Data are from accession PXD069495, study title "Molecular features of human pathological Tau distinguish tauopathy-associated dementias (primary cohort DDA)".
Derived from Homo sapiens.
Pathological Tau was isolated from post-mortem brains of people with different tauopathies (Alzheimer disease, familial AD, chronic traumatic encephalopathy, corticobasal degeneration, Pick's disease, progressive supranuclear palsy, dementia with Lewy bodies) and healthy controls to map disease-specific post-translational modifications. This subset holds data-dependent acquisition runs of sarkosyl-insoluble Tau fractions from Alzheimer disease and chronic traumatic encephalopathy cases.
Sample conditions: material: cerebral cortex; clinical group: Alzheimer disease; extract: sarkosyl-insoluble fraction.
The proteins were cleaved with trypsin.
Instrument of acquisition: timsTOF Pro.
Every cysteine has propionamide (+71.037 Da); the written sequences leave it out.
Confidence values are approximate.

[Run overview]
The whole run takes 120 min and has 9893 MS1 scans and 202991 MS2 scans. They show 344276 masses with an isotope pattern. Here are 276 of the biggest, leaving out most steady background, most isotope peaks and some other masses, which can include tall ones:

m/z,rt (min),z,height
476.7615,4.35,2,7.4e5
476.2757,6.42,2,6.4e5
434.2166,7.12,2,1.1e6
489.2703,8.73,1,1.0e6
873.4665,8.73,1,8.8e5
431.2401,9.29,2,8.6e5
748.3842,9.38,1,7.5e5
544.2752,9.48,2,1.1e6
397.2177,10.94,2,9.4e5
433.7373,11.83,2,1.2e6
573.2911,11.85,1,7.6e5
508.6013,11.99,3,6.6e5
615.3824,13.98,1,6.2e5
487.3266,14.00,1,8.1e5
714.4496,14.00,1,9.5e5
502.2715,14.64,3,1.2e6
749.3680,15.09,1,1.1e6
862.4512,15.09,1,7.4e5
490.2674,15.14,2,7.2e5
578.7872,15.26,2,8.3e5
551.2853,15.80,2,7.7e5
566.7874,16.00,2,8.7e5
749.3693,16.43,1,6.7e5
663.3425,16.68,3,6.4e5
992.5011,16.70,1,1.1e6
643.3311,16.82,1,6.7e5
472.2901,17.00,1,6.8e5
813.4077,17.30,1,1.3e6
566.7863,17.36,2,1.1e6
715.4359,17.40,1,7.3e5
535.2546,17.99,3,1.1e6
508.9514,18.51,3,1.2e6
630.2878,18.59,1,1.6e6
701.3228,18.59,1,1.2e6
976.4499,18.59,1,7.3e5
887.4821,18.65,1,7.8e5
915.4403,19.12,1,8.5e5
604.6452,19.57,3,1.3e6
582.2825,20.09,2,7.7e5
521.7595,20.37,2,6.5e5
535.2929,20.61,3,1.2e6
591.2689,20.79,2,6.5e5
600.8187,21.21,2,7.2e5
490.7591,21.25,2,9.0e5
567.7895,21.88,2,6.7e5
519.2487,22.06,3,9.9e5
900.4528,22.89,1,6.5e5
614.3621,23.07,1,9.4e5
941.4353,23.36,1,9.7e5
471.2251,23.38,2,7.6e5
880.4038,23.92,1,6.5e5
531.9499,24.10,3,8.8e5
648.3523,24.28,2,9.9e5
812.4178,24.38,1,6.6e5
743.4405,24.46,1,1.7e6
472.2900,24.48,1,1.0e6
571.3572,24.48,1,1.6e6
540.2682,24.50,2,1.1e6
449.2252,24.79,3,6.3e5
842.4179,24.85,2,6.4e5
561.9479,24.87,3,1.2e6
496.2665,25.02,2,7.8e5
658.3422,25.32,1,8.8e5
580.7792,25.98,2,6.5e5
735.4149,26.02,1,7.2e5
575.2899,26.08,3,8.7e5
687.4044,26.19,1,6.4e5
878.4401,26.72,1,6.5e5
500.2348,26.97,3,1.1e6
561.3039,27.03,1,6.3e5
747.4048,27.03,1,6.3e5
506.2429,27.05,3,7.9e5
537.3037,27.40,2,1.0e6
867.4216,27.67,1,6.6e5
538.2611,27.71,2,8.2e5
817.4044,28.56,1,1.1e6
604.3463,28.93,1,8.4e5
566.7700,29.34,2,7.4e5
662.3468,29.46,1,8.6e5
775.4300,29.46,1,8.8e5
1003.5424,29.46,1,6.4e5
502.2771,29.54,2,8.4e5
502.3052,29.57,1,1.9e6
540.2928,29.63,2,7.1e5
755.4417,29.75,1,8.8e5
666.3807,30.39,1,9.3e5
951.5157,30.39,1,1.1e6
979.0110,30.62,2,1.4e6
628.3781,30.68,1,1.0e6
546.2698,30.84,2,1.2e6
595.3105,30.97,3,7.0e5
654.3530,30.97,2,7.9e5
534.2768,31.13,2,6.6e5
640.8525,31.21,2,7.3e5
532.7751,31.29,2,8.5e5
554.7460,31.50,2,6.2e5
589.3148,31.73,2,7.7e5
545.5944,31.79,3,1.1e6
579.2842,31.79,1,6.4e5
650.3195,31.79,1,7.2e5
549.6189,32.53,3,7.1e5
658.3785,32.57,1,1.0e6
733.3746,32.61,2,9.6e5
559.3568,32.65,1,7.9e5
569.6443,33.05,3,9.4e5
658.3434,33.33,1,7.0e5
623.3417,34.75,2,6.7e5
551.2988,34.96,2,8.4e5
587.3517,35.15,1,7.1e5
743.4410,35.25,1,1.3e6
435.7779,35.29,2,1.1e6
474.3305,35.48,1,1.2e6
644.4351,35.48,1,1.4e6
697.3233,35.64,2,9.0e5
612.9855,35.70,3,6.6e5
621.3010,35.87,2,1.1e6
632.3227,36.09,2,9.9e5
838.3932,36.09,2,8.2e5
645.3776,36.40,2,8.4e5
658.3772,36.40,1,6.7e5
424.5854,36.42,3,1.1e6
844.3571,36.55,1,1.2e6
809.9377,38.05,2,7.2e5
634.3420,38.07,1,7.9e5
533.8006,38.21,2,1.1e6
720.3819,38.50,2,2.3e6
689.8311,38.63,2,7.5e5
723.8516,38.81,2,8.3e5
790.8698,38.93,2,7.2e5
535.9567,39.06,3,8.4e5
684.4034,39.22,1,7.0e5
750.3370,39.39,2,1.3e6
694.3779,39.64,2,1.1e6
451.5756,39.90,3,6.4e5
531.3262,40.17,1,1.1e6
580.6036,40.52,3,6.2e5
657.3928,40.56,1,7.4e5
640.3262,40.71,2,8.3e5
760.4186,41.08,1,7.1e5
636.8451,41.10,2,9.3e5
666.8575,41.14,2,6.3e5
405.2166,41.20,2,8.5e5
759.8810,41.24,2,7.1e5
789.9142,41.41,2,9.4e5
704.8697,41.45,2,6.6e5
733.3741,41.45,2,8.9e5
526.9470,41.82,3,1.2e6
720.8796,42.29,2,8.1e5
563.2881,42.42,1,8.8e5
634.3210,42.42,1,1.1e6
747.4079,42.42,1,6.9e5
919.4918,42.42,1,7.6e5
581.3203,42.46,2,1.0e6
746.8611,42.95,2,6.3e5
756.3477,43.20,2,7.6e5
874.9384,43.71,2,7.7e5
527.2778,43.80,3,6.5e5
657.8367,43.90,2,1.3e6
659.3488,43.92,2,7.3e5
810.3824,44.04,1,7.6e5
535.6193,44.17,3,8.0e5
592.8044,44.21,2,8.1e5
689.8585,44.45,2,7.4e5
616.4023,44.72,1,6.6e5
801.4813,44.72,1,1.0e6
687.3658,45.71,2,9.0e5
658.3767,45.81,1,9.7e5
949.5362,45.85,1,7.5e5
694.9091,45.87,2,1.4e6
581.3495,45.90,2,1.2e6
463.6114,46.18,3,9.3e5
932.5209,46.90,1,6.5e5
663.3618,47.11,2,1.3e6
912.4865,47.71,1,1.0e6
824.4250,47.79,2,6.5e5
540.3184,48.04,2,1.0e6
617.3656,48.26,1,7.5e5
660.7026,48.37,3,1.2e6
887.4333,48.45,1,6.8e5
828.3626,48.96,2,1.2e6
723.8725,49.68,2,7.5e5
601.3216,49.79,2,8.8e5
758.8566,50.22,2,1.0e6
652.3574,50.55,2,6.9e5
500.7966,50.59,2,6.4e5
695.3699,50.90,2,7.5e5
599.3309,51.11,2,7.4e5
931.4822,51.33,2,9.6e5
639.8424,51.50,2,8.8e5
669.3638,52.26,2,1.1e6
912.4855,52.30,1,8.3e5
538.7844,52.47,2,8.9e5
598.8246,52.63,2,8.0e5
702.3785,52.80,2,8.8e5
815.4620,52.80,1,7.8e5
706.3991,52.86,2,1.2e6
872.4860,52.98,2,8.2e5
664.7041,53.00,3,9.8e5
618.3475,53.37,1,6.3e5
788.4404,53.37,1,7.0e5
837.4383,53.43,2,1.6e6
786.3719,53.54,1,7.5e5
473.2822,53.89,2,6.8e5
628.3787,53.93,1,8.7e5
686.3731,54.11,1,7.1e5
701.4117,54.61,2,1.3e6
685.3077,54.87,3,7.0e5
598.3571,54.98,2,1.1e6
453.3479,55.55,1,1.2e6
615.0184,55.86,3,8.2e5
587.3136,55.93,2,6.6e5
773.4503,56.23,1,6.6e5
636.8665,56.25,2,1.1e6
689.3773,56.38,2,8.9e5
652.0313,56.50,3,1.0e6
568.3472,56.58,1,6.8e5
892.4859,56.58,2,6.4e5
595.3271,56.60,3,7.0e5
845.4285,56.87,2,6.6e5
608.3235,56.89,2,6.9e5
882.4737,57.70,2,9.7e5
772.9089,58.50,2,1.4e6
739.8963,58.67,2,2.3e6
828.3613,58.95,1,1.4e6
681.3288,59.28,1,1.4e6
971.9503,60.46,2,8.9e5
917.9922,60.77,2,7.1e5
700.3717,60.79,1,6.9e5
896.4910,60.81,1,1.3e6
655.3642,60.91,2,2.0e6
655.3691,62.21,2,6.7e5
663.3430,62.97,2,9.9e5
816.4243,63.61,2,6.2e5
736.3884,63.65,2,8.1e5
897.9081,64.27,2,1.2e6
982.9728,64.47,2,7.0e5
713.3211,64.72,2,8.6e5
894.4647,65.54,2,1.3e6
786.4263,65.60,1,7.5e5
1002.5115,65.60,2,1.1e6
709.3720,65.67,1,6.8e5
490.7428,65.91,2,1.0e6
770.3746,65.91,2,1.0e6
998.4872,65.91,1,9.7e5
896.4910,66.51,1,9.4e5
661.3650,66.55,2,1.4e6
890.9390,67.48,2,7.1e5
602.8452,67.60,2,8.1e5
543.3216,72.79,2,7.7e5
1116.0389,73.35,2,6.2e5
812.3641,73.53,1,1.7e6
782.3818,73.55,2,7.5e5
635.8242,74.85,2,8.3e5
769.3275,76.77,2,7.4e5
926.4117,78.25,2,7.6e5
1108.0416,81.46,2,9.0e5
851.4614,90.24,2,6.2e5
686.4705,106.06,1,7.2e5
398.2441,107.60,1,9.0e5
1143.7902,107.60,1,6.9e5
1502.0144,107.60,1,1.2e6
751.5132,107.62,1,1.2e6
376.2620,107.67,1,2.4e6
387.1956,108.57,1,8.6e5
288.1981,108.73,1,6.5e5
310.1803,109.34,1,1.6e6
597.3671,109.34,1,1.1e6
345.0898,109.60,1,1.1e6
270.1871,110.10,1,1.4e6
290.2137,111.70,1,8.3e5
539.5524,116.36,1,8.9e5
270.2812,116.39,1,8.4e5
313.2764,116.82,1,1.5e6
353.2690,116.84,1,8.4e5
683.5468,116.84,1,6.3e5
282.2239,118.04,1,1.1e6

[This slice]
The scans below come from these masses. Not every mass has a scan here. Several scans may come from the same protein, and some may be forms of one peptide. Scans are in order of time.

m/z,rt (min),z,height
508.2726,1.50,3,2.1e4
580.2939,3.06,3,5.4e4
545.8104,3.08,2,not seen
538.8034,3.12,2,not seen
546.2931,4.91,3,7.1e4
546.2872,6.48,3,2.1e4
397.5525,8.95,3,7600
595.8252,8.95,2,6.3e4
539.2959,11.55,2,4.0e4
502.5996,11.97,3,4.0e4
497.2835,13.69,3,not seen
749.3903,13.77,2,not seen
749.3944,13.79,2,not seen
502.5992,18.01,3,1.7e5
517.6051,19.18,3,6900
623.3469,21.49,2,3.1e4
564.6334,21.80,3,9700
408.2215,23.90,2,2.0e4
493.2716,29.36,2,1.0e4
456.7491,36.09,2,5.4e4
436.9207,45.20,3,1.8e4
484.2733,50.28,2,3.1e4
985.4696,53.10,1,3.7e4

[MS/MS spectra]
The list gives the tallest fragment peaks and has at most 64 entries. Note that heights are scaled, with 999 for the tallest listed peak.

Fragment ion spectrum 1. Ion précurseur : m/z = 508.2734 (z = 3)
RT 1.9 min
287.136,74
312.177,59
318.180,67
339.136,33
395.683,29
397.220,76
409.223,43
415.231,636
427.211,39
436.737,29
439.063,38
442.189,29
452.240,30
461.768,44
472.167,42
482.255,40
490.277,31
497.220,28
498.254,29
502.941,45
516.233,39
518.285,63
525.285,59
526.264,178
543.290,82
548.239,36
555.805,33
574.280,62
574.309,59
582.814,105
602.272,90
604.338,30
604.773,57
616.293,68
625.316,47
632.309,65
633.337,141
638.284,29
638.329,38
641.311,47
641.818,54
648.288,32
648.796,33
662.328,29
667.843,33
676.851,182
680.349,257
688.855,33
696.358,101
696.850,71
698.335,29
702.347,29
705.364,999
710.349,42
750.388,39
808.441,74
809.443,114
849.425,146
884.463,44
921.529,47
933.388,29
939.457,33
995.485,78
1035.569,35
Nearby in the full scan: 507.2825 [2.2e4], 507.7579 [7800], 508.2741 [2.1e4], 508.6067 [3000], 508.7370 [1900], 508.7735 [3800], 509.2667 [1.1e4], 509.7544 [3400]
Annotated peaks: 318.180 -> y4; 415.231 -> y5 +P; 543.290 -> y6 +Q; 680.349 -> y7 +H; 808.441 -> y8 +K; 921.529 -> y9 +L; 1035.569 -> y10 +N; 518.285 -> y10(2+); 582.814 -> y11(2+) +E; 633.337 -> y12(2+) +T; 676.851 -> y13(2+) +S; 705.364 -> y14(2+) +G; 602.272 -> b6; 688.855 -> b14(2+); 526.264 -> y6-NH3; 667.843 -> y13-H2O(2+); 696.358 -> y14-H2O(2+); 696.850 -> y14-NH3(2+); 698.335 -> b7-NH3; 482.255 -> b9-NH3(2+); 574.280 -> a6
Interpretation: IGSTENLKHQPGGGK (confidence 0.99)

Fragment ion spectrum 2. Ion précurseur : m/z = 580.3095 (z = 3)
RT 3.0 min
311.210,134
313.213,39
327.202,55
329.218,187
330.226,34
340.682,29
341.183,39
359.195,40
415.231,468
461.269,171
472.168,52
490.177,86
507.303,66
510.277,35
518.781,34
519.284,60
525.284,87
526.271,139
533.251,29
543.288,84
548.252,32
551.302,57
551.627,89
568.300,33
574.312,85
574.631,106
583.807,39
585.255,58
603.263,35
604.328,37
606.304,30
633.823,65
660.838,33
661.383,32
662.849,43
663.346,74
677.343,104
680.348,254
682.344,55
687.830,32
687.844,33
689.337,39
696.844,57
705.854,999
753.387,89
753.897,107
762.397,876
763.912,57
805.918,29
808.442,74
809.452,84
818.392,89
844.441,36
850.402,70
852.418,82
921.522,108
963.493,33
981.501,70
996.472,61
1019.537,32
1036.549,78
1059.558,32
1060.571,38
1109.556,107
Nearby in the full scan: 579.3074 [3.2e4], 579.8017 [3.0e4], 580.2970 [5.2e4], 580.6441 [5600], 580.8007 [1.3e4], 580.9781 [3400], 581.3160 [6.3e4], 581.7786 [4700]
Relative to scan 1, the neutral mass is about 216.11 Da heavier. Shared peaks include that scan's y5, y6, y7, y8 and y9. Moved by the same mass: scan 1's b6 to 818.392 (b8 here).
Annotated peaks: 415.231 -> y5; 543.288 -> y6 +Q; 680.348 -> y7 +H; 340.682 -> y7(2+); 808.442 -> y8 +K; 921.522 -> y9 +L; 461.269 -> y9(2+); 1036.549 -> y10 +N[+0.9840]; 518.781 -> y10(2+); 633.823 -> y12(2+) +TE; 677.343 -> y13(2+) +S; 705.854 -> y14(2+) +G; 762.397 -> y15(2+) +I; 329.218 -> b3 +SKI; 574.312 -> b6 +GST; 818.392 -> b8 +EN[+0.9840]; 1059.558 -> b10 +LK; 662.849 -> b12(2+) +HQ; 526.271 -> y6-NH3; 1019.537 -> y10-NH3; 696.844 -> y14-H2O(2+); 753.387 -> y15-H2O(2+); 311.210 -> b3-H2O; 574.631 -> p-NH3(3+); 359.195 -> int IGST; 507.303 -> int LKHQ
Interpretation: SKIGSTEN[+0.9840]LKHQPGGGK (confidence 0.99)

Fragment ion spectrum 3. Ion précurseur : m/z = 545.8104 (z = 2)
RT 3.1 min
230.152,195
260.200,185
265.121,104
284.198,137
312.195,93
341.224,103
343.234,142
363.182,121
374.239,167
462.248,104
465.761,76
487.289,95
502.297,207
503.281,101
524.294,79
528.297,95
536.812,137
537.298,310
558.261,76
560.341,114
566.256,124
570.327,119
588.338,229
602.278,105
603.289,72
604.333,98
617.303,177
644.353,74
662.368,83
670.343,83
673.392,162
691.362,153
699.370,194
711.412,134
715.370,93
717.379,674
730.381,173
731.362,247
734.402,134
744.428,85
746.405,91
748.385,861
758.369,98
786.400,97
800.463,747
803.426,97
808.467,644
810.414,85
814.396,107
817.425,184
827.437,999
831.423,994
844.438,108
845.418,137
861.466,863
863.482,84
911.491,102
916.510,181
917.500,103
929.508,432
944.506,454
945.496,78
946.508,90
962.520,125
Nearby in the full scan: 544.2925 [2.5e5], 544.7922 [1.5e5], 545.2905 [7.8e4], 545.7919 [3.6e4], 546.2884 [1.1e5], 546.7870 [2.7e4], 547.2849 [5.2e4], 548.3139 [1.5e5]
Annotated peaks: 260.200 -> y2 +LK; 374.239 -> y3 +N; 503.281 -> y4 +E; 604.333 -> y5 +T; 691.362 -> y6 +S; 748.385 -> y7 +G; 861.466 -> y8 +I; 502.297 -> y9(2+) +K[+14.0157]; 230.152 -> b2 +SK[+14.0157]; 343.234 -> b3 +I; 487.289 -> b5 +GS; 588.338 -> b6 +T; 717.379 -> b7 +E; 831.423 -> b8 +N; 944.506 -> b9 +L; 730.381 -> y7-H2O; 731.362 -> y7-NH3; 844.438 -> y8-NH3; 570.327 -> b6-H2O; 699.370 -> b7-H2O; 814.396 -> b8-NH3; 560.341 -> a6; 803.426 -> a8; 916.510 -> a9; 536.812 -> p-H2O(2+); 537.298 -> p-NH3(2+)
Interpretation: SK[+14.0157]IGSTENLK (confidence 0.90)

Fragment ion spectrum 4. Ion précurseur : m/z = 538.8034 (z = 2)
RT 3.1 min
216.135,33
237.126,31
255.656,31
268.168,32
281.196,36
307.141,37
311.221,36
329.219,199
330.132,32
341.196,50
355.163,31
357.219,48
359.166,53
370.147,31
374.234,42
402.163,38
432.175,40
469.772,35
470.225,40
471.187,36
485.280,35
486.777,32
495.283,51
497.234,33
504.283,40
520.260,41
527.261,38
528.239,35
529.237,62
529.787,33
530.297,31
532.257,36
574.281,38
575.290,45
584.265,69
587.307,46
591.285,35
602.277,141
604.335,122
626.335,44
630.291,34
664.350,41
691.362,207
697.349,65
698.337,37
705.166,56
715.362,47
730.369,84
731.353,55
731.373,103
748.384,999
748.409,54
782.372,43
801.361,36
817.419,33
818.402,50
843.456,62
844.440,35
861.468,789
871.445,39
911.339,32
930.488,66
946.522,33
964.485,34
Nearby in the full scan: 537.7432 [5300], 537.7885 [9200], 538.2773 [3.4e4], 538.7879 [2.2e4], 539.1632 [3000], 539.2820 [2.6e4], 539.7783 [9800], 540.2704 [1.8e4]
Against scan 3, the neutral mass is about 14.01 Da lighter. Recurring here: scan 3's y3, y5, y6, y7 and y8. Shifted by that mass, divided by the ion's charge: that scan's b2 to 216.135, b3 to 329.219, b8 to 817.419, b9 to 930.488, y9(2+) to 495.283.
Annotated peaks: 374.234 -> y3 +NLK; 604.335 -> y5 +TE; 691.362 -> y6 +S; 748.384 -> y7 +G; 861.468 -> y8 +I; 495.283 -> y9(2+) +K; 216.135 -> b2 +SK; 329.219 -> b3 +I; 817.419 -> b8; 930.488 -> b9 +L; 357.219 -> y3-NH3; 485.280 -> y4-H2O; 587.307 -> y5-NH3; 730.369 -> y7-H2O; 731.353 -> y7-NH3; 843.456 -> y8-H2O; 844.440 -> y8-NH3; 486.777 -> y9-NH3(2+); 529.787 -> p-H2O(2+); 530.297 -> p-NH3(2+); 432.175 -> int STEN
Interpretation: SKIGSTENLK (confidence 0.99)

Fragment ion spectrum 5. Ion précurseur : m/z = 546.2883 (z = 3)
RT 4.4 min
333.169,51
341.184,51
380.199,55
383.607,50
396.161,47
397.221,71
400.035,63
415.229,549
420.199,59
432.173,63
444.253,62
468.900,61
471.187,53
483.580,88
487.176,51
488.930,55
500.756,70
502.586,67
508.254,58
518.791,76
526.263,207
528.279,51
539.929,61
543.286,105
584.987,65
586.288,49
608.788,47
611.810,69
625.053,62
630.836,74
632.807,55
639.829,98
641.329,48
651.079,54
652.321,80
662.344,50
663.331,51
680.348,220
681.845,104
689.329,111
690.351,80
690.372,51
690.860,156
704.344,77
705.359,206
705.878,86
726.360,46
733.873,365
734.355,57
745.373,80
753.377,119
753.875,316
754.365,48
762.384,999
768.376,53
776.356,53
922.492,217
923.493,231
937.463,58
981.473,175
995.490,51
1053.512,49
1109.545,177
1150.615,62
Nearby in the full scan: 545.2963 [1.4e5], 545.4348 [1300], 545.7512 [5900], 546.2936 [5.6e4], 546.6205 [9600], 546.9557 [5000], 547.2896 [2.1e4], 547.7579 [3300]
Relative to scan 1, the neutral mass is about 114.04 Da heavier. Recurring here: that scan's y5, y6 and y7. Shifted by that mass, divided by the ion's charge: that scan's y8 to 922.492, y11(2+) to 639.829, y12(2+) to 690.351, y13(2+) to 733.873, y14(2+) to 762.384.
Annotated peaks: 415.229 -> y5; 543.286 -> y6 +Q; 680.348 -> y7 +H; 922.492 -> y8 +K[+114.0429]; 639.829 -> y11(2+) +ENL; 690.351 -> y12(2+) +T; 733.873 -> y13(2+) +S; 762.384 -> y14(2+) +G; 611.810 -> b10(2+); 526.263 -> y6-NH3; 663.331 -> y7-NH3; 630.836 -> y11-H2O(2+); 681.845 -> y12-NH3(2+); 753.377 -> y14-H2O(2+); 753.875 -> y14-NH3(2+); 341.184 -> b4-H2O; 420.199 -> int HQPG; 432.173 -> int STEN; 923.493 -> y8 M+1
Interpretation: IGSTENLK[+114.0429]HQPGGGK (confidence 0.90)

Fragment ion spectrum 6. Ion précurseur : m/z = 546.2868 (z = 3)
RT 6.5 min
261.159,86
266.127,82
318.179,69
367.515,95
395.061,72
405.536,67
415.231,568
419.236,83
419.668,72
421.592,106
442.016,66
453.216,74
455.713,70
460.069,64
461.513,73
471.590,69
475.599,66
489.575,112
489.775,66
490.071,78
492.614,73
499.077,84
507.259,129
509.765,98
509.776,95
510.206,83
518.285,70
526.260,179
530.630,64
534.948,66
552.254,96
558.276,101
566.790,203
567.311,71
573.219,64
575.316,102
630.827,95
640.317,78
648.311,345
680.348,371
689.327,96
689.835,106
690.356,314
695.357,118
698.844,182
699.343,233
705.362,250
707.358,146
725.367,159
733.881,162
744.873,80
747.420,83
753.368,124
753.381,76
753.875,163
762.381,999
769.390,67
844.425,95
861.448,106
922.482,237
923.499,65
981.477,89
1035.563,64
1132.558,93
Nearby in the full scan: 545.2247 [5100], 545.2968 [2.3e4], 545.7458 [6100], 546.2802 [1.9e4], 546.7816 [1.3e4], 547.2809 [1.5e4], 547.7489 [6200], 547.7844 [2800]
The same precursor as scan 5, but 2 min later. Recurring here: scan 5's y5, y7, y8, y12(2+), y13(2+) and y14(2+).
Annotated peaks: 261.159 -> y3 +GGK; 318.179 -> y4 +G; 415.231 -> y5 +P; 680.348 -> y7 +HQ; 922.482 -> y8 +K[+114.0429]; 1035.563 -> y9 +L; 518.285 -> y9(2+); 575.316 -> y10(2+) +N; 690.356 -> y12(2+) +TE; 733.881 -> y13(2+) +S; 762.381 -> y14(2+) +G; 526.260 -> y6-NH3; 509.776 -> y9-NH3(2+); 566.790 -> y10-NH3(2+); 630.827 -> y11-H2O(2+); 725.367 -> y13-NH3(2+); 753.381 -> y14-H2O(2+); 753.875 -> y14-NH3(2+); 266.127 -> int HQ
Interpretation: IGSTENLK[+114.0429]HQPGGGK (confidence 0.90)

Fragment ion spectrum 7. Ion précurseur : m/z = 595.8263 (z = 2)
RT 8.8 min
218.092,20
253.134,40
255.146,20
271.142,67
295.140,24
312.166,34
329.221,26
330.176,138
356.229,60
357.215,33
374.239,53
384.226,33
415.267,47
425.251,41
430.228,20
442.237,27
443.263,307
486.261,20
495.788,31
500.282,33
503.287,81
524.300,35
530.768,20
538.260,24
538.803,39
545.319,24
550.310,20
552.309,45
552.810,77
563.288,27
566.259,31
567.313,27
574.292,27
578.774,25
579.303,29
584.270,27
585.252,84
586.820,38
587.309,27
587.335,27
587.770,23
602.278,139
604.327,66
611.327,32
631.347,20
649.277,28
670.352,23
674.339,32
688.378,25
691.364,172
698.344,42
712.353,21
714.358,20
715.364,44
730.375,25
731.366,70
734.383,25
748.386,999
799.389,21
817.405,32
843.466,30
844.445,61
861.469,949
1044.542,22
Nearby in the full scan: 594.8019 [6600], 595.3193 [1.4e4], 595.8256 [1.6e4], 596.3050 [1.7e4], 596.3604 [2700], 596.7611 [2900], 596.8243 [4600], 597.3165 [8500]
Relative to scan 4, this peptide measures about 114.05 Da heavier. The peaks in common include that scan's y3, y5, y6, y7 and y8. Moved by the same mass, divided by the ion's charge: that scan's b2 to 330.176, b3 to 443.263, b9 to 1044.542, y9(2+) to 552.309.
Annotated peaks: 374.239 -> y3 +NLK; 503.287 -> y4 +E; 604.327 -> y5 +T; 691.364 -> y6 +S; 748.386 -> y7 +G; 861.469 -> y8 +I; 552.309 -> y9(2+) +K[+114.0429]; 330.176 -> b2 +SK[+114.0429]; 443.263 -> b3 +I; 500.282 -> b4 +G; 587.309 -> b5 +S; 817.405 -> b7 +TE; 1044.542 -> b9 +NL; 356.229 -> y3-H2O; 357.215 -> y3-NH3; 486.261 -> y4-NH3; 674.339 -> y6-NH3; 730.375 -> y7-H2O; 731.366 -> y7-NH3; 843.466 -> y8-H2O; 844.445 -> y8-NH3; 312.166 -> b2-H2O; 425.251 -> b3-H2O; 670.352 -> b6-H2O; 799.389 -> b7-H2O; 415.267 -> a3; 586.820 -> p-H2O(2+)
Interpretation: SK[+114.0429]IGSTENLK (confidence 0.90)

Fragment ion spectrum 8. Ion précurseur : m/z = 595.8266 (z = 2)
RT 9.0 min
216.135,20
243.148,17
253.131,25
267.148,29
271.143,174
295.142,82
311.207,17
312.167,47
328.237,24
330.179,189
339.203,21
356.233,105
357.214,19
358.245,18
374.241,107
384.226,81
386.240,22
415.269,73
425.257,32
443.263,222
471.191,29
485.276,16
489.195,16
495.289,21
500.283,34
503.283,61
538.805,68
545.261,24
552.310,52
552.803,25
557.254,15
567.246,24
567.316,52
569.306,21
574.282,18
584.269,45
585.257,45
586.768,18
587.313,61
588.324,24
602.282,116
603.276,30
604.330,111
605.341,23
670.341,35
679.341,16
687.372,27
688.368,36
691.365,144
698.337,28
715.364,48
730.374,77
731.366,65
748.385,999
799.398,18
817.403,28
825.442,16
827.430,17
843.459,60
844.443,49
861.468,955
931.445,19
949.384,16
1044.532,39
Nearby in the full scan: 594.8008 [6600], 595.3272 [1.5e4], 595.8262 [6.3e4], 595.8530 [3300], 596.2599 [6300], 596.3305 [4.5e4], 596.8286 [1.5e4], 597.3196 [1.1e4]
The same precursor as scan 7 and at about the same time. Recurring here: that scan's b9, y3, y4, y5, y6, y7, y8 and y9(2+).
Annotated peaks: 374.241 -> y3 +NLK; 503.283 -> y4 +E; 604.330 -> y5 +T; 691.365 -> y6 +S; 748.385 -> y7 +G; 861.468 -> y8 +I; 552.310 -> y9(2+) +K[+114.0429]; 330.179 -> b2 +SK[+114.0429]; 443.263 -> b3 +I; 500.283 -> b4 +G; 587.313 -> b5 +S; 688.368 -> b6 +T; 817.403 -> b7 +E; 931.445 -> b8 +N; 1044.532 -> b9 +L; 356.233 -> y3-H2O; 357.214 -> y3-NH3; 485.276 -> y4-H2O; 730.374 -> y7-H2O; 731.366 -> y7-NH3; 843.459 -> y8-H2O; 844.443 -> y8-NH3; 312.167 -> b2-H2O; 425.257 -> b3-H2O; 569.306 -> b5-H2O; 670.341 -> b6-H2O; 799.398 -> b7-H2O; 415.269 -> a3
Interpretation: SK[+114.0429]IGSTENLK (confidence 0.85); something unlisted (confidence 0.15)

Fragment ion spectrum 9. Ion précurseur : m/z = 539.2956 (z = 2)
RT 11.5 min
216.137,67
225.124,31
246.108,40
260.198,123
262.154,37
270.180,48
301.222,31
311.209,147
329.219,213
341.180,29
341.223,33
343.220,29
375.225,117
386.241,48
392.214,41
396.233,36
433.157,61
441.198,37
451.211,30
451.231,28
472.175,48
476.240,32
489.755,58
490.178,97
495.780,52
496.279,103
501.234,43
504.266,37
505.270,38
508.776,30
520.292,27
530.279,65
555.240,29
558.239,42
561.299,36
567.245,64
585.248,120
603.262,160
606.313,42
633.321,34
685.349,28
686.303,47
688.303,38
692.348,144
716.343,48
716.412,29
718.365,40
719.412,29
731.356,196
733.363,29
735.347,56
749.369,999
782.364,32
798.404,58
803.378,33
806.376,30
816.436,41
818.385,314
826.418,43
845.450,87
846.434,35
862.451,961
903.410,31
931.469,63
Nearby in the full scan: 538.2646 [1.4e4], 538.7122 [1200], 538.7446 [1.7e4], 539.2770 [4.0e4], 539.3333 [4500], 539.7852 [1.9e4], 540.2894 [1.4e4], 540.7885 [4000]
Compared with scan 4, the neutral mass is about 0.98 Da heavier. The peaks in common include that scan's b2 and b3. Moved by the same mass: that scan's b8 to 818.385, b9 to 931.469, y3 to 375.225, y6 to 692.348, y7 to 749.369.
Annotated peaks: 260.198 -> y2 +LK; 375.225 -> y3 +N[+0.9840]; 504.266 -> y4 +E; 692.348 -> y6 +ST; 749.369 -> y7 +G; 862.451 -> y8 +I; 495.780 -> y9(2+) +K; 216.137 -> b2 +SK; 329.219 -> b3 +I; 386.241 -> b4 +G; 818.385 -> b8; 931.469 -> b9 +L; 731.356 -> y7-H2O; 311.209 -> b3-H2O; 685.349 -> b7-H2O; 301.222 -> a3; 246.108 -> int GST; 433.157 -> int STEN[+0.9840]
Interpretation: SKIGSTEN[+0.9840]LK (confidence 0.99)

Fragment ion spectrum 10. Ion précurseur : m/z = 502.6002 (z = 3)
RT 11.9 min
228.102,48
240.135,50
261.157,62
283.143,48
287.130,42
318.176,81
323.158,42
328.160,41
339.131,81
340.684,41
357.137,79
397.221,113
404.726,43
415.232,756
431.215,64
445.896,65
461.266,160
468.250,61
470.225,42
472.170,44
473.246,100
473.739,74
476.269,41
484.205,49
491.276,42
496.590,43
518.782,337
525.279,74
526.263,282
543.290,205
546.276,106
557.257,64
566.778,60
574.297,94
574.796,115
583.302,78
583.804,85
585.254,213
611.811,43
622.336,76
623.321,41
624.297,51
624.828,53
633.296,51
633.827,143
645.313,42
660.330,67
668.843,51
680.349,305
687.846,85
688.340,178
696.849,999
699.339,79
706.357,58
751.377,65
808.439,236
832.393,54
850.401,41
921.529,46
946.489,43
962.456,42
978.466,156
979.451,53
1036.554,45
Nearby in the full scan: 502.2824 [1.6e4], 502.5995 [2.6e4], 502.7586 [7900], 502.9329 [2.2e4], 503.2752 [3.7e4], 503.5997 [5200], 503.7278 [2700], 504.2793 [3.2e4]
Compared with scan 1, the neutral mass is about 17.02 Da lighter. Shared peaks include scan 1's y4, y5, y6, y7, y8 and y9. Shifted by that mass, divided by the ion's charge: scan 1's b6 to 585.254, y11(2+) to 574.297, y12(2+) to 624.828, y14(2+) to 696.849.
Annotated peaks: 261.157 -> y3 +GGK; 318.176 -> y4 +G; 415.232 -> y5 +P; 543.290 -> y6 +Q; 680.349 -> y7 +H; 340.684 -> y7(2+); 808.439 -> y8 +K; 404.726 -> y8(2+); 921.529 -> y9 +L; 461.266 -> y9(2+); 574.297 -> y11(2+) +EN[-17.0265]; 624.828 -> y12(2+) +T; 445.896 -> y13(3+) +S; 696.849 -> y14(2+) +G; 585.254 -> b6; 546.276 -> b10(2+); 623.321 -> b12(2+) +PG; 526.263 -> y6-NH3; 687.846 -> y14-H2O(2+); 688.340 -> y14-NH3(2+); 240.135 -> b3-H2O; 470.225 -> b5-H2O; 473.246 -> b9-H2O(2+); 473.739 -> b9-NH3(2+); 557.257 -> a6; 496.590 -> p-H2O(3+); 283.143 -> int QPG; 468.250 -> int EN[-17.0265]LK; 491.276 -> int KHQP; 574.796 -> y11(2+) M+1
Interpretation: IGSTEN[-17.0265]LKHQPGGGK (confidence 0.75); something unlisted (confidence 0.25)

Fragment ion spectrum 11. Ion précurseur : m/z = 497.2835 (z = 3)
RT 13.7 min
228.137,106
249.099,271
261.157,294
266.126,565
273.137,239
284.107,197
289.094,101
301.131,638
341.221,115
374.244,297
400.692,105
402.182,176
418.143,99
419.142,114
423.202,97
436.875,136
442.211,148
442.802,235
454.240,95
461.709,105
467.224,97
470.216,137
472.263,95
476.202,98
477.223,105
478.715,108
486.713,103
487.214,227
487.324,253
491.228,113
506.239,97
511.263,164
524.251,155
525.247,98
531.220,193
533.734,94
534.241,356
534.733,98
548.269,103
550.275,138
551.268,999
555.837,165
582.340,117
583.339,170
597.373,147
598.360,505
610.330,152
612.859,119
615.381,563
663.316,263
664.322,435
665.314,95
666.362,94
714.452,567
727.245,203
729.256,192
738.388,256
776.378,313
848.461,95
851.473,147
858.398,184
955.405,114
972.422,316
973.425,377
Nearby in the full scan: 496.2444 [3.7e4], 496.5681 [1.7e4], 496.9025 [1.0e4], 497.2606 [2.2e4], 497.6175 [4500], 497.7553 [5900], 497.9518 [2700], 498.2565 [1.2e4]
Annotated peaks: 261.157 -> y2 +NK; 374.244 -> y3 +I; 487.324 -> y4 +I; 615.381 -> y5 +Q; 714.452 -> y6 +V; 612.859 -> y11(2+); 266.126 -> b2 +HQ; 477.223 -> b5 +PGG; 534.241 -> b6 +G; 776.378 -> b7 +K[+114.0429]; 598.360 -> y5-NH3; 249.099 -> b2-NH3; 402.182 -> b4-H2O; 550.275 -> b10-NH3(2+); 341.221 -> int VQI; 511.263 -> int PGGGK[+114.0429]; 610.330 -> int PGGGK[+114.0429]V
Interpretation: HQPGGGK[+114.0429]VQIINK (confidence 0.90)

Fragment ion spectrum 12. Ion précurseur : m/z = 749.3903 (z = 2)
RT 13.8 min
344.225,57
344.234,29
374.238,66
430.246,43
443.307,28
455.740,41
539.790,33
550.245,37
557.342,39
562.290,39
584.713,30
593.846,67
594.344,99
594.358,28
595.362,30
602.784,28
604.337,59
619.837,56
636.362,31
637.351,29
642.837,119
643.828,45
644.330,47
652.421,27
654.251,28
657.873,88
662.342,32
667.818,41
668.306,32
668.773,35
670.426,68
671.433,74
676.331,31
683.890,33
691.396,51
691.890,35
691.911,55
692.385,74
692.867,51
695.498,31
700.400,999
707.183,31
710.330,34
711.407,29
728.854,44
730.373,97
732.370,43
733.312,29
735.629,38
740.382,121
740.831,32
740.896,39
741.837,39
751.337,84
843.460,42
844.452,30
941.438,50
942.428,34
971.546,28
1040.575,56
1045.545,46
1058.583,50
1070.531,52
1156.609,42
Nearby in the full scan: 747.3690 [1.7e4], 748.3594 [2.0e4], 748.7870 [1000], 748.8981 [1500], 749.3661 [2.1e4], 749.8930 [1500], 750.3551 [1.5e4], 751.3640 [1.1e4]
Annotated peaks: 374.238 -> y3 +NLK; 604.337 -> y5 +TE; 941.438 -> y8 +IGS[+79.9663]; 642.837 -> y11(2+) +KSK; 557.342 -> b5; 670.426 -> b6 +I; 676.331 -> b12(2+); 730.373 -> y7-H3PO4; 843.460 -> y8-H3PO4; 971.546 -> y9-H3PO4; 1058.583 -> y10-H3PO4; 593.846 -> y11-H3PO4(2+); 652.421 -> b6-H2O; 667.818 -> b12-NH3(2+); 700.400 -> p-H3PO4(2+); 740.382 -> p-H2O(2+)
Interpretation: NVKSKIGS[+79.9663]TENLK (confidence 0.90); NVKSKIGST[+79.9663]ENLK (confidence 0.10)
Too few site-determining ions to place the modification firmly.

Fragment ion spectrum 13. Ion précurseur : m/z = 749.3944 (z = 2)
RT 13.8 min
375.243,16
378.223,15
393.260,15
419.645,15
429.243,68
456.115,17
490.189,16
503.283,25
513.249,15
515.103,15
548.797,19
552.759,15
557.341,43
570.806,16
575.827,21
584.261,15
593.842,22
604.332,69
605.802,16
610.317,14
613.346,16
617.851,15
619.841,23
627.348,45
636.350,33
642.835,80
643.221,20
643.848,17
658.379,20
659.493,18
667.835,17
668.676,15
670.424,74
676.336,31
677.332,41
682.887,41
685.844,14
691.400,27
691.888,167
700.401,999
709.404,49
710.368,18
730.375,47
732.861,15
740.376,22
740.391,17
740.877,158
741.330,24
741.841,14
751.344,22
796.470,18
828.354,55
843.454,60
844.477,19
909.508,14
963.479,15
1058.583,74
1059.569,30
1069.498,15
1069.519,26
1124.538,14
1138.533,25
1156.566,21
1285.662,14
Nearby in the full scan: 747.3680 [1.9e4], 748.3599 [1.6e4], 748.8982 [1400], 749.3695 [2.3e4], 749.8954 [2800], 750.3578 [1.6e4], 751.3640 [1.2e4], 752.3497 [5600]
Same precursor as scan 12 and at about the same time. Shared peaks include scan 12's b5, b6, b12(2+), y5 and y11(2+).
Annotated peaks: 503.283 -> y4; 604.332 -> y5 +T; 828.354 -> y7 +GS[+79.9663]; 1069.519 -> y9 +KI; 1156.566 -> y10 +S; 642.835 -> y11(2+) +K; 429.243 -> b4; 557.341 -> b5 +K; 670.424 -> b6 +I; 1124.538 -> b10; 676.336 -> b12(2+) +NL; 730.375 -> y7-H3PO4; 843.454 -> y8-H3PO4; 1058.583 -> y10-H3PO4; 593.842 -> y11-H3PO4(2+); 796.470 -> b8-H3PO4; 570.806 -> b11-H3PO4(2+); 627.348 -> b12-H3PO4(2+); 700.401 -> p-H3PO4(2+); 740.376 -> p-H2O(2+); 740.877 -> p-NH3(2+)
Interpretation: NVKSKIGS[+79.9663]TENLK (confidence 0.95)

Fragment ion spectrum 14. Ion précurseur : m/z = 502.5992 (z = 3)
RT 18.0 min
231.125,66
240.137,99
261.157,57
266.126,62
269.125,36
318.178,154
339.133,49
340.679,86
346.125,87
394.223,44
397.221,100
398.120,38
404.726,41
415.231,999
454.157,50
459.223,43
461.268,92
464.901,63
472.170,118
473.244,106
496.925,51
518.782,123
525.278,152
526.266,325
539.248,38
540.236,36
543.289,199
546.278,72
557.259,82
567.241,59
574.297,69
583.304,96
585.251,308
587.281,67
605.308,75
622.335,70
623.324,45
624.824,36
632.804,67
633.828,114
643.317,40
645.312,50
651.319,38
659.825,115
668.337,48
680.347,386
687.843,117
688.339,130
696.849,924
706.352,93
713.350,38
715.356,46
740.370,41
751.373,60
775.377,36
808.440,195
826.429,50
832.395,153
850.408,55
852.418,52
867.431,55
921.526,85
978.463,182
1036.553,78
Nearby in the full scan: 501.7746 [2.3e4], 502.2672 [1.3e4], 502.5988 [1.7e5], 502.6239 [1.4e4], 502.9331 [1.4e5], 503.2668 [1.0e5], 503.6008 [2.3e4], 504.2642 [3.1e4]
Compared with scan 1, the neutral mass is about 17.02 Da lighter. Shared peaks include scan 1's y4, y5, y6, y7, y8 and y9. Moved by the same mass, divided by the ion's charge: that scan's b6 to 585.251, y11(2+) to 574.297, y12(2+) to 624.824, y13(2+) to 668.337, y14(2+) to 696.849.
Annotated peaks: 261.157 -> y3 +GGK; 318.178 -> y4 +G; 415.231 -> y5 +P; 543.289 -> y6 +Q; 680.347 -> y7 +H; 340.679 -> y7(2+); 808.440 -> y8 +K; 404.726 -> y8(2+); 921.526 -> y9 +L; 461.268 -> y9(2+); 574.297 -> y11(2+) +EN[-17.0265]; 624.824 -> y12(2+) +T; 668.337 -> y13(2+) +S; 696.849 -> y14(2+) +G; 464.901 -> y14(3+); 585.251 -> b6; 826.429 -> b8 +LK; 546.278 -> b10(2+) +HQ; 623.324 -> b12(2+) +PG; 526.266 -> y6-NH3; 659.825 -> y13-NH3(2+); 687.843 -> y14-H2O(2+); 688.339 -> y14-NH3(2+); 240.137 -> b3-H2O; 567.241 -> b6-H2O; 473.244 -> b9-H2O(2+); 643.317 -> b13-NH3(2+); 557.259 -> a6; 496.925 -> p-NH3(3+); 266.126 -> int HQ; 269.125 -> int PGGG; 394.223 -> int KHQ
Interpretation: IGSTEN[-17.0265]LKHQPGGGK (confidence 0.75); something unlisted (confidence 0.25)

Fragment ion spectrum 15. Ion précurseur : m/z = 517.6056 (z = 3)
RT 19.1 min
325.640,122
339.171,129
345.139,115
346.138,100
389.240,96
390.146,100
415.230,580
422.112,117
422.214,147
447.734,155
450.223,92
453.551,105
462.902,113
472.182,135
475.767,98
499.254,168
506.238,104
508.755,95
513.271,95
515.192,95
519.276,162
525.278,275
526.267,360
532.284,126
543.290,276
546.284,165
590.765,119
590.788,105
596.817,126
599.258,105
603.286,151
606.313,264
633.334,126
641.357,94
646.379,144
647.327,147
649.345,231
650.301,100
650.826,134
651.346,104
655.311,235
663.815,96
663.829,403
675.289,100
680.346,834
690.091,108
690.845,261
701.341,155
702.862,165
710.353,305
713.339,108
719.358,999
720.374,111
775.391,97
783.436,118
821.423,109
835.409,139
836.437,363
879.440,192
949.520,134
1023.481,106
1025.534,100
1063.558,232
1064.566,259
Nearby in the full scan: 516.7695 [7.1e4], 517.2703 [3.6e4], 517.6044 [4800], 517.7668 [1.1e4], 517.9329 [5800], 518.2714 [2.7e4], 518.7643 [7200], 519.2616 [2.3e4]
Against scan 1, this peptide measures about 28.00 Da heavier. Recurring here: scan 1's y5, y6 and y7. Moved by the same mass, divided by the ion's charge: that scan's y8 to 836.437, y9 to 949.520, y10 to 1063.558, y10(2+) to 532.284, y12(2+) to 647.327.
Annotated peaks: 415.230 -> y5; 543.290 -> y6 +Q; 680.346 -> y7 +H; 836.437 -> y8 +K[+27.9949]; 949.520 -> y9 +L; 1063.558 -> y10 +N; 532.284 -> y10(2+); 647.327 -> y12(2+) +TE; 690.845 -> y13(2+) +S; 719.358 -> y14(2+) +G; 526.267 -> y6-NH3; 710.353 -> y14-H2O(2+); 345.139 -> int TEN; 422.214 -> int K[+27.9949]HQ; 1064.566 -> y10 M+1
Interpretation: IGSTENLK[+27.9949]HQPGGGK (confidence 0.90)

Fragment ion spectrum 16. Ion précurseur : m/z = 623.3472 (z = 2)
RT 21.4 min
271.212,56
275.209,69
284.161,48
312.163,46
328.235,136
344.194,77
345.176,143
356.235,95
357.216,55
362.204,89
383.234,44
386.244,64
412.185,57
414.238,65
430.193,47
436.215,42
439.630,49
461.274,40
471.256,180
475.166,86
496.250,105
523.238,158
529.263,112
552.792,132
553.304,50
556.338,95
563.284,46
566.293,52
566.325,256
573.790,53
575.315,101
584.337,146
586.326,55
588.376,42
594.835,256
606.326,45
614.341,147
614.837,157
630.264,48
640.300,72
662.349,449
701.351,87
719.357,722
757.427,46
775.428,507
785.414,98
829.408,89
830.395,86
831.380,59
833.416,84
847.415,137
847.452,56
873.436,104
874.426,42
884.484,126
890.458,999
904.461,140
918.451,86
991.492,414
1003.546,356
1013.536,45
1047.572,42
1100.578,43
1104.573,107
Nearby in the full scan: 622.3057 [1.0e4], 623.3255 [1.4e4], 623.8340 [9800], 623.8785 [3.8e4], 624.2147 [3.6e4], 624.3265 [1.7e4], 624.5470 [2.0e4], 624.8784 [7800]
Annotated peaks: 362.204 -> y3 +QSK; 461.274 -> y4 +V; 575.315 -> y5 +N; 662.349 -> y6 +S; 775.428 -> y7 +L; 890.458 -> y8 +D; 1003.546 -> y9 +L; 356.235 -> b2 +K[+114.0429]L; 471.256 -> b3 +D; 584.337 -> b4 +L; 785.414 -> b6 +SN; 884.484 -> b7 +V; 344.194 -> y3-H2O; 345.176 -> y3-NH3; 757.427 -> y7-H2O; 873.436 -> y8-NH3; 566.325 -> b4-H2O; 328.235 -> a2; 614.341 -> p-H2O(2+); 614.837 -> p-NH3(2+); 414.238 -> int LSNV; 430.193 -> int DLSN
Interpretation: K[+114.0429]LDLSNVQSK (confidence 0.90)

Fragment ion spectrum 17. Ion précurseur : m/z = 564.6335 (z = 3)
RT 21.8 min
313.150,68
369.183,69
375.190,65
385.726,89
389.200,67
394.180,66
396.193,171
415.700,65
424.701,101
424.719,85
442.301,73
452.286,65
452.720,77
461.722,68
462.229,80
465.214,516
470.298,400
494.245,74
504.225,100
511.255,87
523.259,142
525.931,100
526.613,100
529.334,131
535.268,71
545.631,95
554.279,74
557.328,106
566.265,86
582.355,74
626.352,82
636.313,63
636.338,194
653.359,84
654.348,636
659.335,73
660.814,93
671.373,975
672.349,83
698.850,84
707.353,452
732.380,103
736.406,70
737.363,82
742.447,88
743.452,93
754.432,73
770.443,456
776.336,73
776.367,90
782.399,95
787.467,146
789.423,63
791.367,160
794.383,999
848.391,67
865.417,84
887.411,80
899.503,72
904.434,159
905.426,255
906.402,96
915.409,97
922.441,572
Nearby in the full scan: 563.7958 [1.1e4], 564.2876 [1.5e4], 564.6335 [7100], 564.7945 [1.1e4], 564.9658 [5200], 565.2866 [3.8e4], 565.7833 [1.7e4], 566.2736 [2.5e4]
Annotated peaks: 465.214 -> y4; 707.353 -> y5 +K[+114.0429]; 794.383 -> y6 +S; 922.441 -> y7 +Q; 461.722 -> y7(2+); 511.255 -> y8(2+) +V; 782.399 -> y13(2+); 470.298 -> b4; 557.328 -> b5 +S; 671.373 -> b6 +N; 770.443 -> b7 +V; 385.726 -> b7(2+); 776.367 -> y6-H2O; 904.434 -> y7-H2O; 905.426 -> y7-NH3; 452.720 -> y7-H2O(2+); 659.335 -> y11-H2O(2+); 452.286 -> b4-H2O; 653.359 -> b6-H2O; 654.348 -> b6-NH3; 442.301 -> a4; 529.334 -> a5; 742.447 -> a7; 504.225 -> int SK[+114.0429]C
Interpretation: KLDLSNVQSK[+114.0429]CGSK (confidence 0.90)

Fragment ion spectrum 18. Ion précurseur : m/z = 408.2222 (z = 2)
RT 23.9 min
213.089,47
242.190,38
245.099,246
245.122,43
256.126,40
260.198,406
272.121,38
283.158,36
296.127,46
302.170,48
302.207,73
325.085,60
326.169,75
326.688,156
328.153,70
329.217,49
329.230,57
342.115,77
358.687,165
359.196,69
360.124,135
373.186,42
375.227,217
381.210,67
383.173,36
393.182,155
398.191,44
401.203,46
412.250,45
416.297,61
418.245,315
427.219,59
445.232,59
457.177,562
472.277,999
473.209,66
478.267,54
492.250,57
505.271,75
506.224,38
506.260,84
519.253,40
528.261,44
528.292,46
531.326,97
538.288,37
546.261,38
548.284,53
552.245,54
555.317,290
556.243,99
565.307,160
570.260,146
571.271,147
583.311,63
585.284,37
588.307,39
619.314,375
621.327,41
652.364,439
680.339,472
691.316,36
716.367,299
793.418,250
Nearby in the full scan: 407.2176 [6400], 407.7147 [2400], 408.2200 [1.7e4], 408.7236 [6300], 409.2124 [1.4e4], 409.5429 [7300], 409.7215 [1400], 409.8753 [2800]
Annotated peaks: 260.198 -> y2 +LK; 375.227 -> y3 +D; 472.277 -> y4 +P; 619.314 -> y5 +M[+15.9949]; 716.367 -> y6 +P; 358.687 -> y6(2+); 556.243 -> b5; 555.317 -> y5-CH4SO; 652.364 -> y6-CH4SO; 326.688 -> y6-CH4SO(2+); 492.250 -> b5-CH4SO; 326.169 -> int PDL; 360.124 -> int M[+15.9949]PD; 457.177 -> int PM[+15.9949]PD; 473.209 -> int M[+15.9949]PDL; 570.260 -> int PM[+15.9949]PDL
Interpretation: VPM[+15.9949]PDLK (confidence 0.98)

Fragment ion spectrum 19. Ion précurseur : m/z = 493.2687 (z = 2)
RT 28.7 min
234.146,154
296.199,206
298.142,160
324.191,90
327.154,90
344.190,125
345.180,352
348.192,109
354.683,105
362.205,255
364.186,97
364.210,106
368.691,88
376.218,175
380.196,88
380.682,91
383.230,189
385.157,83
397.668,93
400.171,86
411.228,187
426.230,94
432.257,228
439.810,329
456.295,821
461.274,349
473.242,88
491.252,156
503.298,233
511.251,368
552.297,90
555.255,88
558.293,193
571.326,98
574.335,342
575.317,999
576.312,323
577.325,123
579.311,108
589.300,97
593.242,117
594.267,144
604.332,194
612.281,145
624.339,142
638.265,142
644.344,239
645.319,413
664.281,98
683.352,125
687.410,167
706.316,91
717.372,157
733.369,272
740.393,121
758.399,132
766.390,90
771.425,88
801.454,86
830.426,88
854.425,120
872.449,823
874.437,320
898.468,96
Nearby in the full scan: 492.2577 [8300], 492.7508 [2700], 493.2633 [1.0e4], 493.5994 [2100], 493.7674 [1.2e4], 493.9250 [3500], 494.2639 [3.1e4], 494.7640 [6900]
Relative to scan 16, this peptide measures about 260.16 Da lighter. Shared peaks include scan 16's y3, y4 and y5. Shifted by that mass: scan 16's b7 to 624.339 (b6 here).
Annotated peaks: 234.146 -> y2 +SK; 362.205 -> y3 +Q; 461.274 -> y4 +V; 575.317 -> y5 +N; 644.344 -> y6 +S[-18.0106]; 872.449 -> y8 +DL; 411.228 -> b4; 624.339 -> b6 +NV; 344.190 -> y3-H2O; 345.180 -> y3-NH3; 558.293 -> y5-NH3; 740.393 -> y7-NH3; 324.191 -> b3-H2O; 383.230 -> a4; 298.142 -> int DLS[-18.0106]
Interpretation: LDLS[-18.0106]NVQSK (confidence 0.65); LD[-18.0106]LSNVQSK (confidence 0.25)
Too few site-determining ions to place the modification firmly.

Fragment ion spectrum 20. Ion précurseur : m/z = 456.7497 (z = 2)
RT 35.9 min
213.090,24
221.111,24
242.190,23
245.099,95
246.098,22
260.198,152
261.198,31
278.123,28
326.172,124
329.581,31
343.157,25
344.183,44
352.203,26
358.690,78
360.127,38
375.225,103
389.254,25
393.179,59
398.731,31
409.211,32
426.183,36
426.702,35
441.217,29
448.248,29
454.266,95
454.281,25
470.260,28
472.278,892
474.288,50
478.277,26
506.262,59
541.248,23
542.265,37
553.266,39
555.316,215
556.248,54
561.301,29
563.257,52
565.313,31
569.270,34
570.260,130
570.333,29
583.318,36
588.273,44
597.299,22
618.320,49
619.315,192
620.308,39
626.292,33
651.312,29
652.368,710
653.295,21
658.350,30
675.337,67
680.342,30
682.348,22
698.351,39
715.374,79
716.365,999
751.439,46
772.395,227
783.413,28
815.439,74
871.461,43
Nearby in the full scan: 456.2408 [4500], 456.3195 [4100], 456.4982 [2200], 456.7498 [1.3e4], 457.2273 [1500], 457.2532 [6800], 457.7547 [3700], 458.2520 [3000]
Relative to scan 18, this peptide measures about 97.06 Da heavier. Shared peaks include that scan's y2, y3, y4, y5, y6 and y6(2+). Moved by the same mass: scan 18's b5 to 653.295 (b6 here).
Annotated peaks: 260.198 -> y2 +LK; 375.225 -> y3 +D; 472.278 -> y4 +P; 619.315 -> y5 +M[+15.9949]; 716.365 -> y6 +P; 358.690 -> y6(2+); 815.439 -> y7 +V; 441.217 -> b4; 653.295 -> b6 +PD; 454.266 -> y4-H2O; 555.316 -> y5-CH4SO; 652.368 -> y6-CH4SO; 698.351 -> y6-H2O; 751.439 -> y7-CH4SO; 213.090 -> int PD; 326.172 -> int PDL; 570.260 -> int PM[+15.9949]PDL
Interpretation: PVPM[+15.9949]PDLK (confidence 0.98)

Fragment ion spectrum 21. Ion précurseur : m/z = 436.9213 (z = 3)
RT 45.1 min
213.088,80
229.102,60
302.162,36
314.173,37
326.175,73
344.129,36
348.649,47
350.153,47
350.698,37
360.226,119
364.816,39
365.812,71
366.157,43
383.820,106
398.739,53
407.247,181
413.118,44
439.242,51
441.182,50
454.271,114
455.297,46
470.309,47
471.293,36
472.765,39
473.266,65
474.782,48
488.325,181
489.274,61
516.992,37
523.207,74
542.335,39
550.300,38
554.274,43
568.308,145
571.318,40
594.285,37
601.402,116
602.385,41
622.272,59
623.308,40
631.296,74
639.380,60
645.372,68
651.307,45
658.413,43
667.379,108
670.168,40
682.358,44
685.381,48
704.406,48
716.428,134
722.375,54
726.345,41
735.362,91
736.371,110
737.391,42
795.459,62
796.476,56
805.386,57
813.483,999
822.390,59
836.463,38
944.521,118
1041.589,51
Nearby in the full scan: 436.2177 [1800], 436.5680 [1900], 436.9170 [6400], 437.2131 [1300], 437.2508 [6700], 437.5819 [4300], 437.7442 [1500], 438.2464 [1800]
Annotated peaks: 360.226 -> y3 +NVK; 488.325 -> y4 +K; 601.402 -> y5 +L; 716.428 -> y6 +D; 813.483 -> y7 +P; 407.247 -> y7(2+); 944.521 -> y8 +M; 472.765 -> y8(2+); 1041.589 -> y9 +P; 470.309 -> y4-H2O; 471.293 -> y4-NH3; 795.459 -> y7-H2O; 398.739 -> y7-NH3(2+); 213.088 -> int PD; 229.102 -> int PM; 344.129 -> int MPD; 441.182 -> int PMPD; 455.297 -> int LKNV; 568.308 -> int PDLKN; 667.379 -> int PDLKNV; 682.358 -> int PMPDLK
Interpretation: APVPMPDLKNVK (confidence 0.99)

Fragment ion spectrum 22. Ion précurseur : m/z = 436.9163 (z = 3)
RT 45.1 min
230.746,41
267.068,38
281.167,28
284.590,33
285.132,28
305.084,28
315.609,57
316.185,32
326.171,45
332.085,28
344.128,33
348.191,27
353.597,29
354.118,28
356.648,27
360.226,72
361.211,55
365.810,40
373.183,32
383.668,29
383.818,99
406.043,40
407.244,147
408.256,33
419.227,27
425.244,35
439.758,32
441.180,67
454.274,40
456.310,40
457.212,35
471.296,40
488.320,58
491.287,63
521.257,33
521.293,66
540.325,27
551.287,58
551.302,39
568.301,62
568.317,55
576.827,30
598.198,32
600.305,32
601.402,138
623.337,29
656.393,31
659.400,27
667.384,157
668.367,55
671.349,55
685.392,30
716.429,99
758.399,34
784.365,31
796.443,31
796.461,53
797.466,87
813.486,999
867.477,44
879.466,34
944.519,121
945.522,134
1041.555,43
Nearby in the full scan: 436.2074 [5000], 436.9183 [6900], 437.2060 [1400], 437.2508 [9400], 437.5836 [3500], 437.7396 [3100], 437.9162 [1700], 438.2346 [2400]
Same precursor as scan 21 and at about the same time. The peaks in common include that scan's y3, y4, y5, y6, y7, y7(2+) and y8.
Annotated peaks: 360.226 -> y3 +NVK; 488.320 -> y4 +K; 601.402 -> y5 +L; 716.429 -> y6 +D; 813.486 -> y7 +P; 407.244 -> y7(2+); 944.519 -> y8 +M; 521.293 -> y9(2+) +P; 471.296 -> y4-NH3; 796.461 -> y7-NH3; 326.171 -> int PDL; 344.128 -> int MPD; 441.180 -> int PMPD; 457.212 -> int MPDL; 945.522 -> y8 M+1
Interpretation: APVPMPDLKNVK (confidence 0.99)

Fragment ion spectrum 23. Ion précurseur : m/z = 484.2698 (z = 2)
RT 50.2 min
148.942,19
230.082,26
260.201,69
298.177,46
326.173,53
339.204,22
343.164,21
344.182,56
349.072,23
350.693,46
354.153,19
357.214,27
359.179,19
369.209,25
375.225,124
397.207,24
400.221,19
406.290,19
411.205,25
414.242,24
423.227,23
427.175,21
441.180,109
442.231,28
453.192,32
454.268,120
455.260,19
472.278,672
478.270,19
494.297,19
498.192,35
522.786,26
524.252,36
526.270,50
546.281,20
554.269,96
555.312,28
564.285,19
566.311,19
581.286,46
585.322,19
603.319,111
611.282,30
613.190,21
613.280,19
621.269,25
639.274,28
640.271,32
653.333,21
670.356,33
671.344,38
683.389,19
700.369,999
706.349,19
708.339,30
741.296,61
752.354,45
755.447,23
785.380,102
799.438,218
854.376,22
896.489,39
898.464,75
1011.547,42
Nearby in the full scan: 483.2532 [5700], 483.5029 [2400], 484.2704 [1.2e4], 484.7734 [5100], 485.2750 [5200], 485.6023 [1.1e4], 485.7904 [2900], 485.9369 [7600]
Against scan 22, this peptide measures about 341.20 Da lighter. Moved by the same mass, divided by the ion's charge: scan 22's y5 to 260.201 (y2 here), y6 to 375.225 (y3 here), y7 to 472.278 (y4 here), y8 to 603.319 (y5 here), y9(2+) to 350.693 (y6(2+) here).
Annotated peaks: 260.201 -> y2 +LK; 375.225 -> y3 +D; 472.278 -> y4 +P; 603.319 -> y5 +M; 700.369 -> y6 +P; 350.693 -> y6(2+); 799.438 -> y7 +V; 400.221 -> y7(2+); 896.489 -> y8 +P; 708.339 -> b7; 357.214 -> y3-H2O; 454.268 -> y4-H2O; 326.173 -> int PDL; 441.180 -> int PMPD; 554.269 -> int PMPDL
Interpretation: APVPMPDLK (confidence 0.99)

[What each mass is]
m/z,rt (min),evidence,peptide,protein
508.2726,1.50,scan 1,IGSTENLKHQPGGGK,MAPT
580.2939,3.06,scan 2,SKIGSTEN[+0.9840]LKHQPGGGK,MAPT
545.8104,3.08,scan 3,SK[+14.0157]IGSTENLK,MAPT
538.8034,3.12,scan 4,SKIGSTENLK,MAPT
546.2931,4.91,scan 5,IGSTENLK[+114.0429]HQPGGGK,MAPT
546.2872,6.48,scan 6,IGSTENLK[+114.0429]HQPGGGK,MAPT
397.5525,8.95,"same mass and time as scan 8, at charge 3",SK[+114.0429]IGSTENLK,MAPT
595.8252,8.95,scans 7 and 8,SK[+114.0429]IGSTENLK,MAPT
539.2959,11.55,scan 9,SKIGSTEN[+0.9840]LK,MAPT
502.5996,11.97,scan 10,IGSTEN[-17.0265]LKHQPGGGK (uncertain),"MAPT, if the peptide is right"
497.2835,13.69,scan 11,HQPGGGK[+114.0429]VQIINK,MAPT
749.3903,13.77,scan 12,NVKSKIGS[+79.9663]TENLK (site uncertain),MAPT
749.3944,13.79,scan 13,NVKSKIGS[+79.9663]TENLK,MAPT
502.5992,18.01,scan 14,IGSTEN[-17.0265]LKHQPGGGK (uncertain),"MAPT, if the peptide is right"
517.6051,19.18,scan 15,IGSTENLK[+27.9949]HQPGGGK,MAPT
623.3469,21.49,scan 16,K[+114.0429]LDLSNVQSK,MAPT
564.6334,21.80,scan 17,KLDLSNVQSK[+114.0429]CGSK,MAPT
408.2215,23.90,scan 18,VPM[+15.9949]PDLK,MAPT
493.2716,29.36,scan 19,LDLS[-18.0106]NVQSK (site uncertain),MAPT
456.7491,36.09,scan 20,PVPM[+15.9949]PDLK,MAPT
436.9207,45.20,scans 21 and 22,APVPMPDLKNVK,MAPT
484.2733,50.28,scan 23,APVPMPDLK,MAPT
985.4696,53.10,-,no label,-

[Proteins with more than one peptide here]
- Scans 1, 2, 3, 4, 5, 6, 7, 8, 9, 11, 12, 13, 15, 16, 17, 18, 19, 20, 21, 22 and 23: 12 peptides of Microtubule-associated protein tau (MAPT, P10636). These scans cover residues 563-611 of its 758 residues. Scans 10 and 14 may belong here too.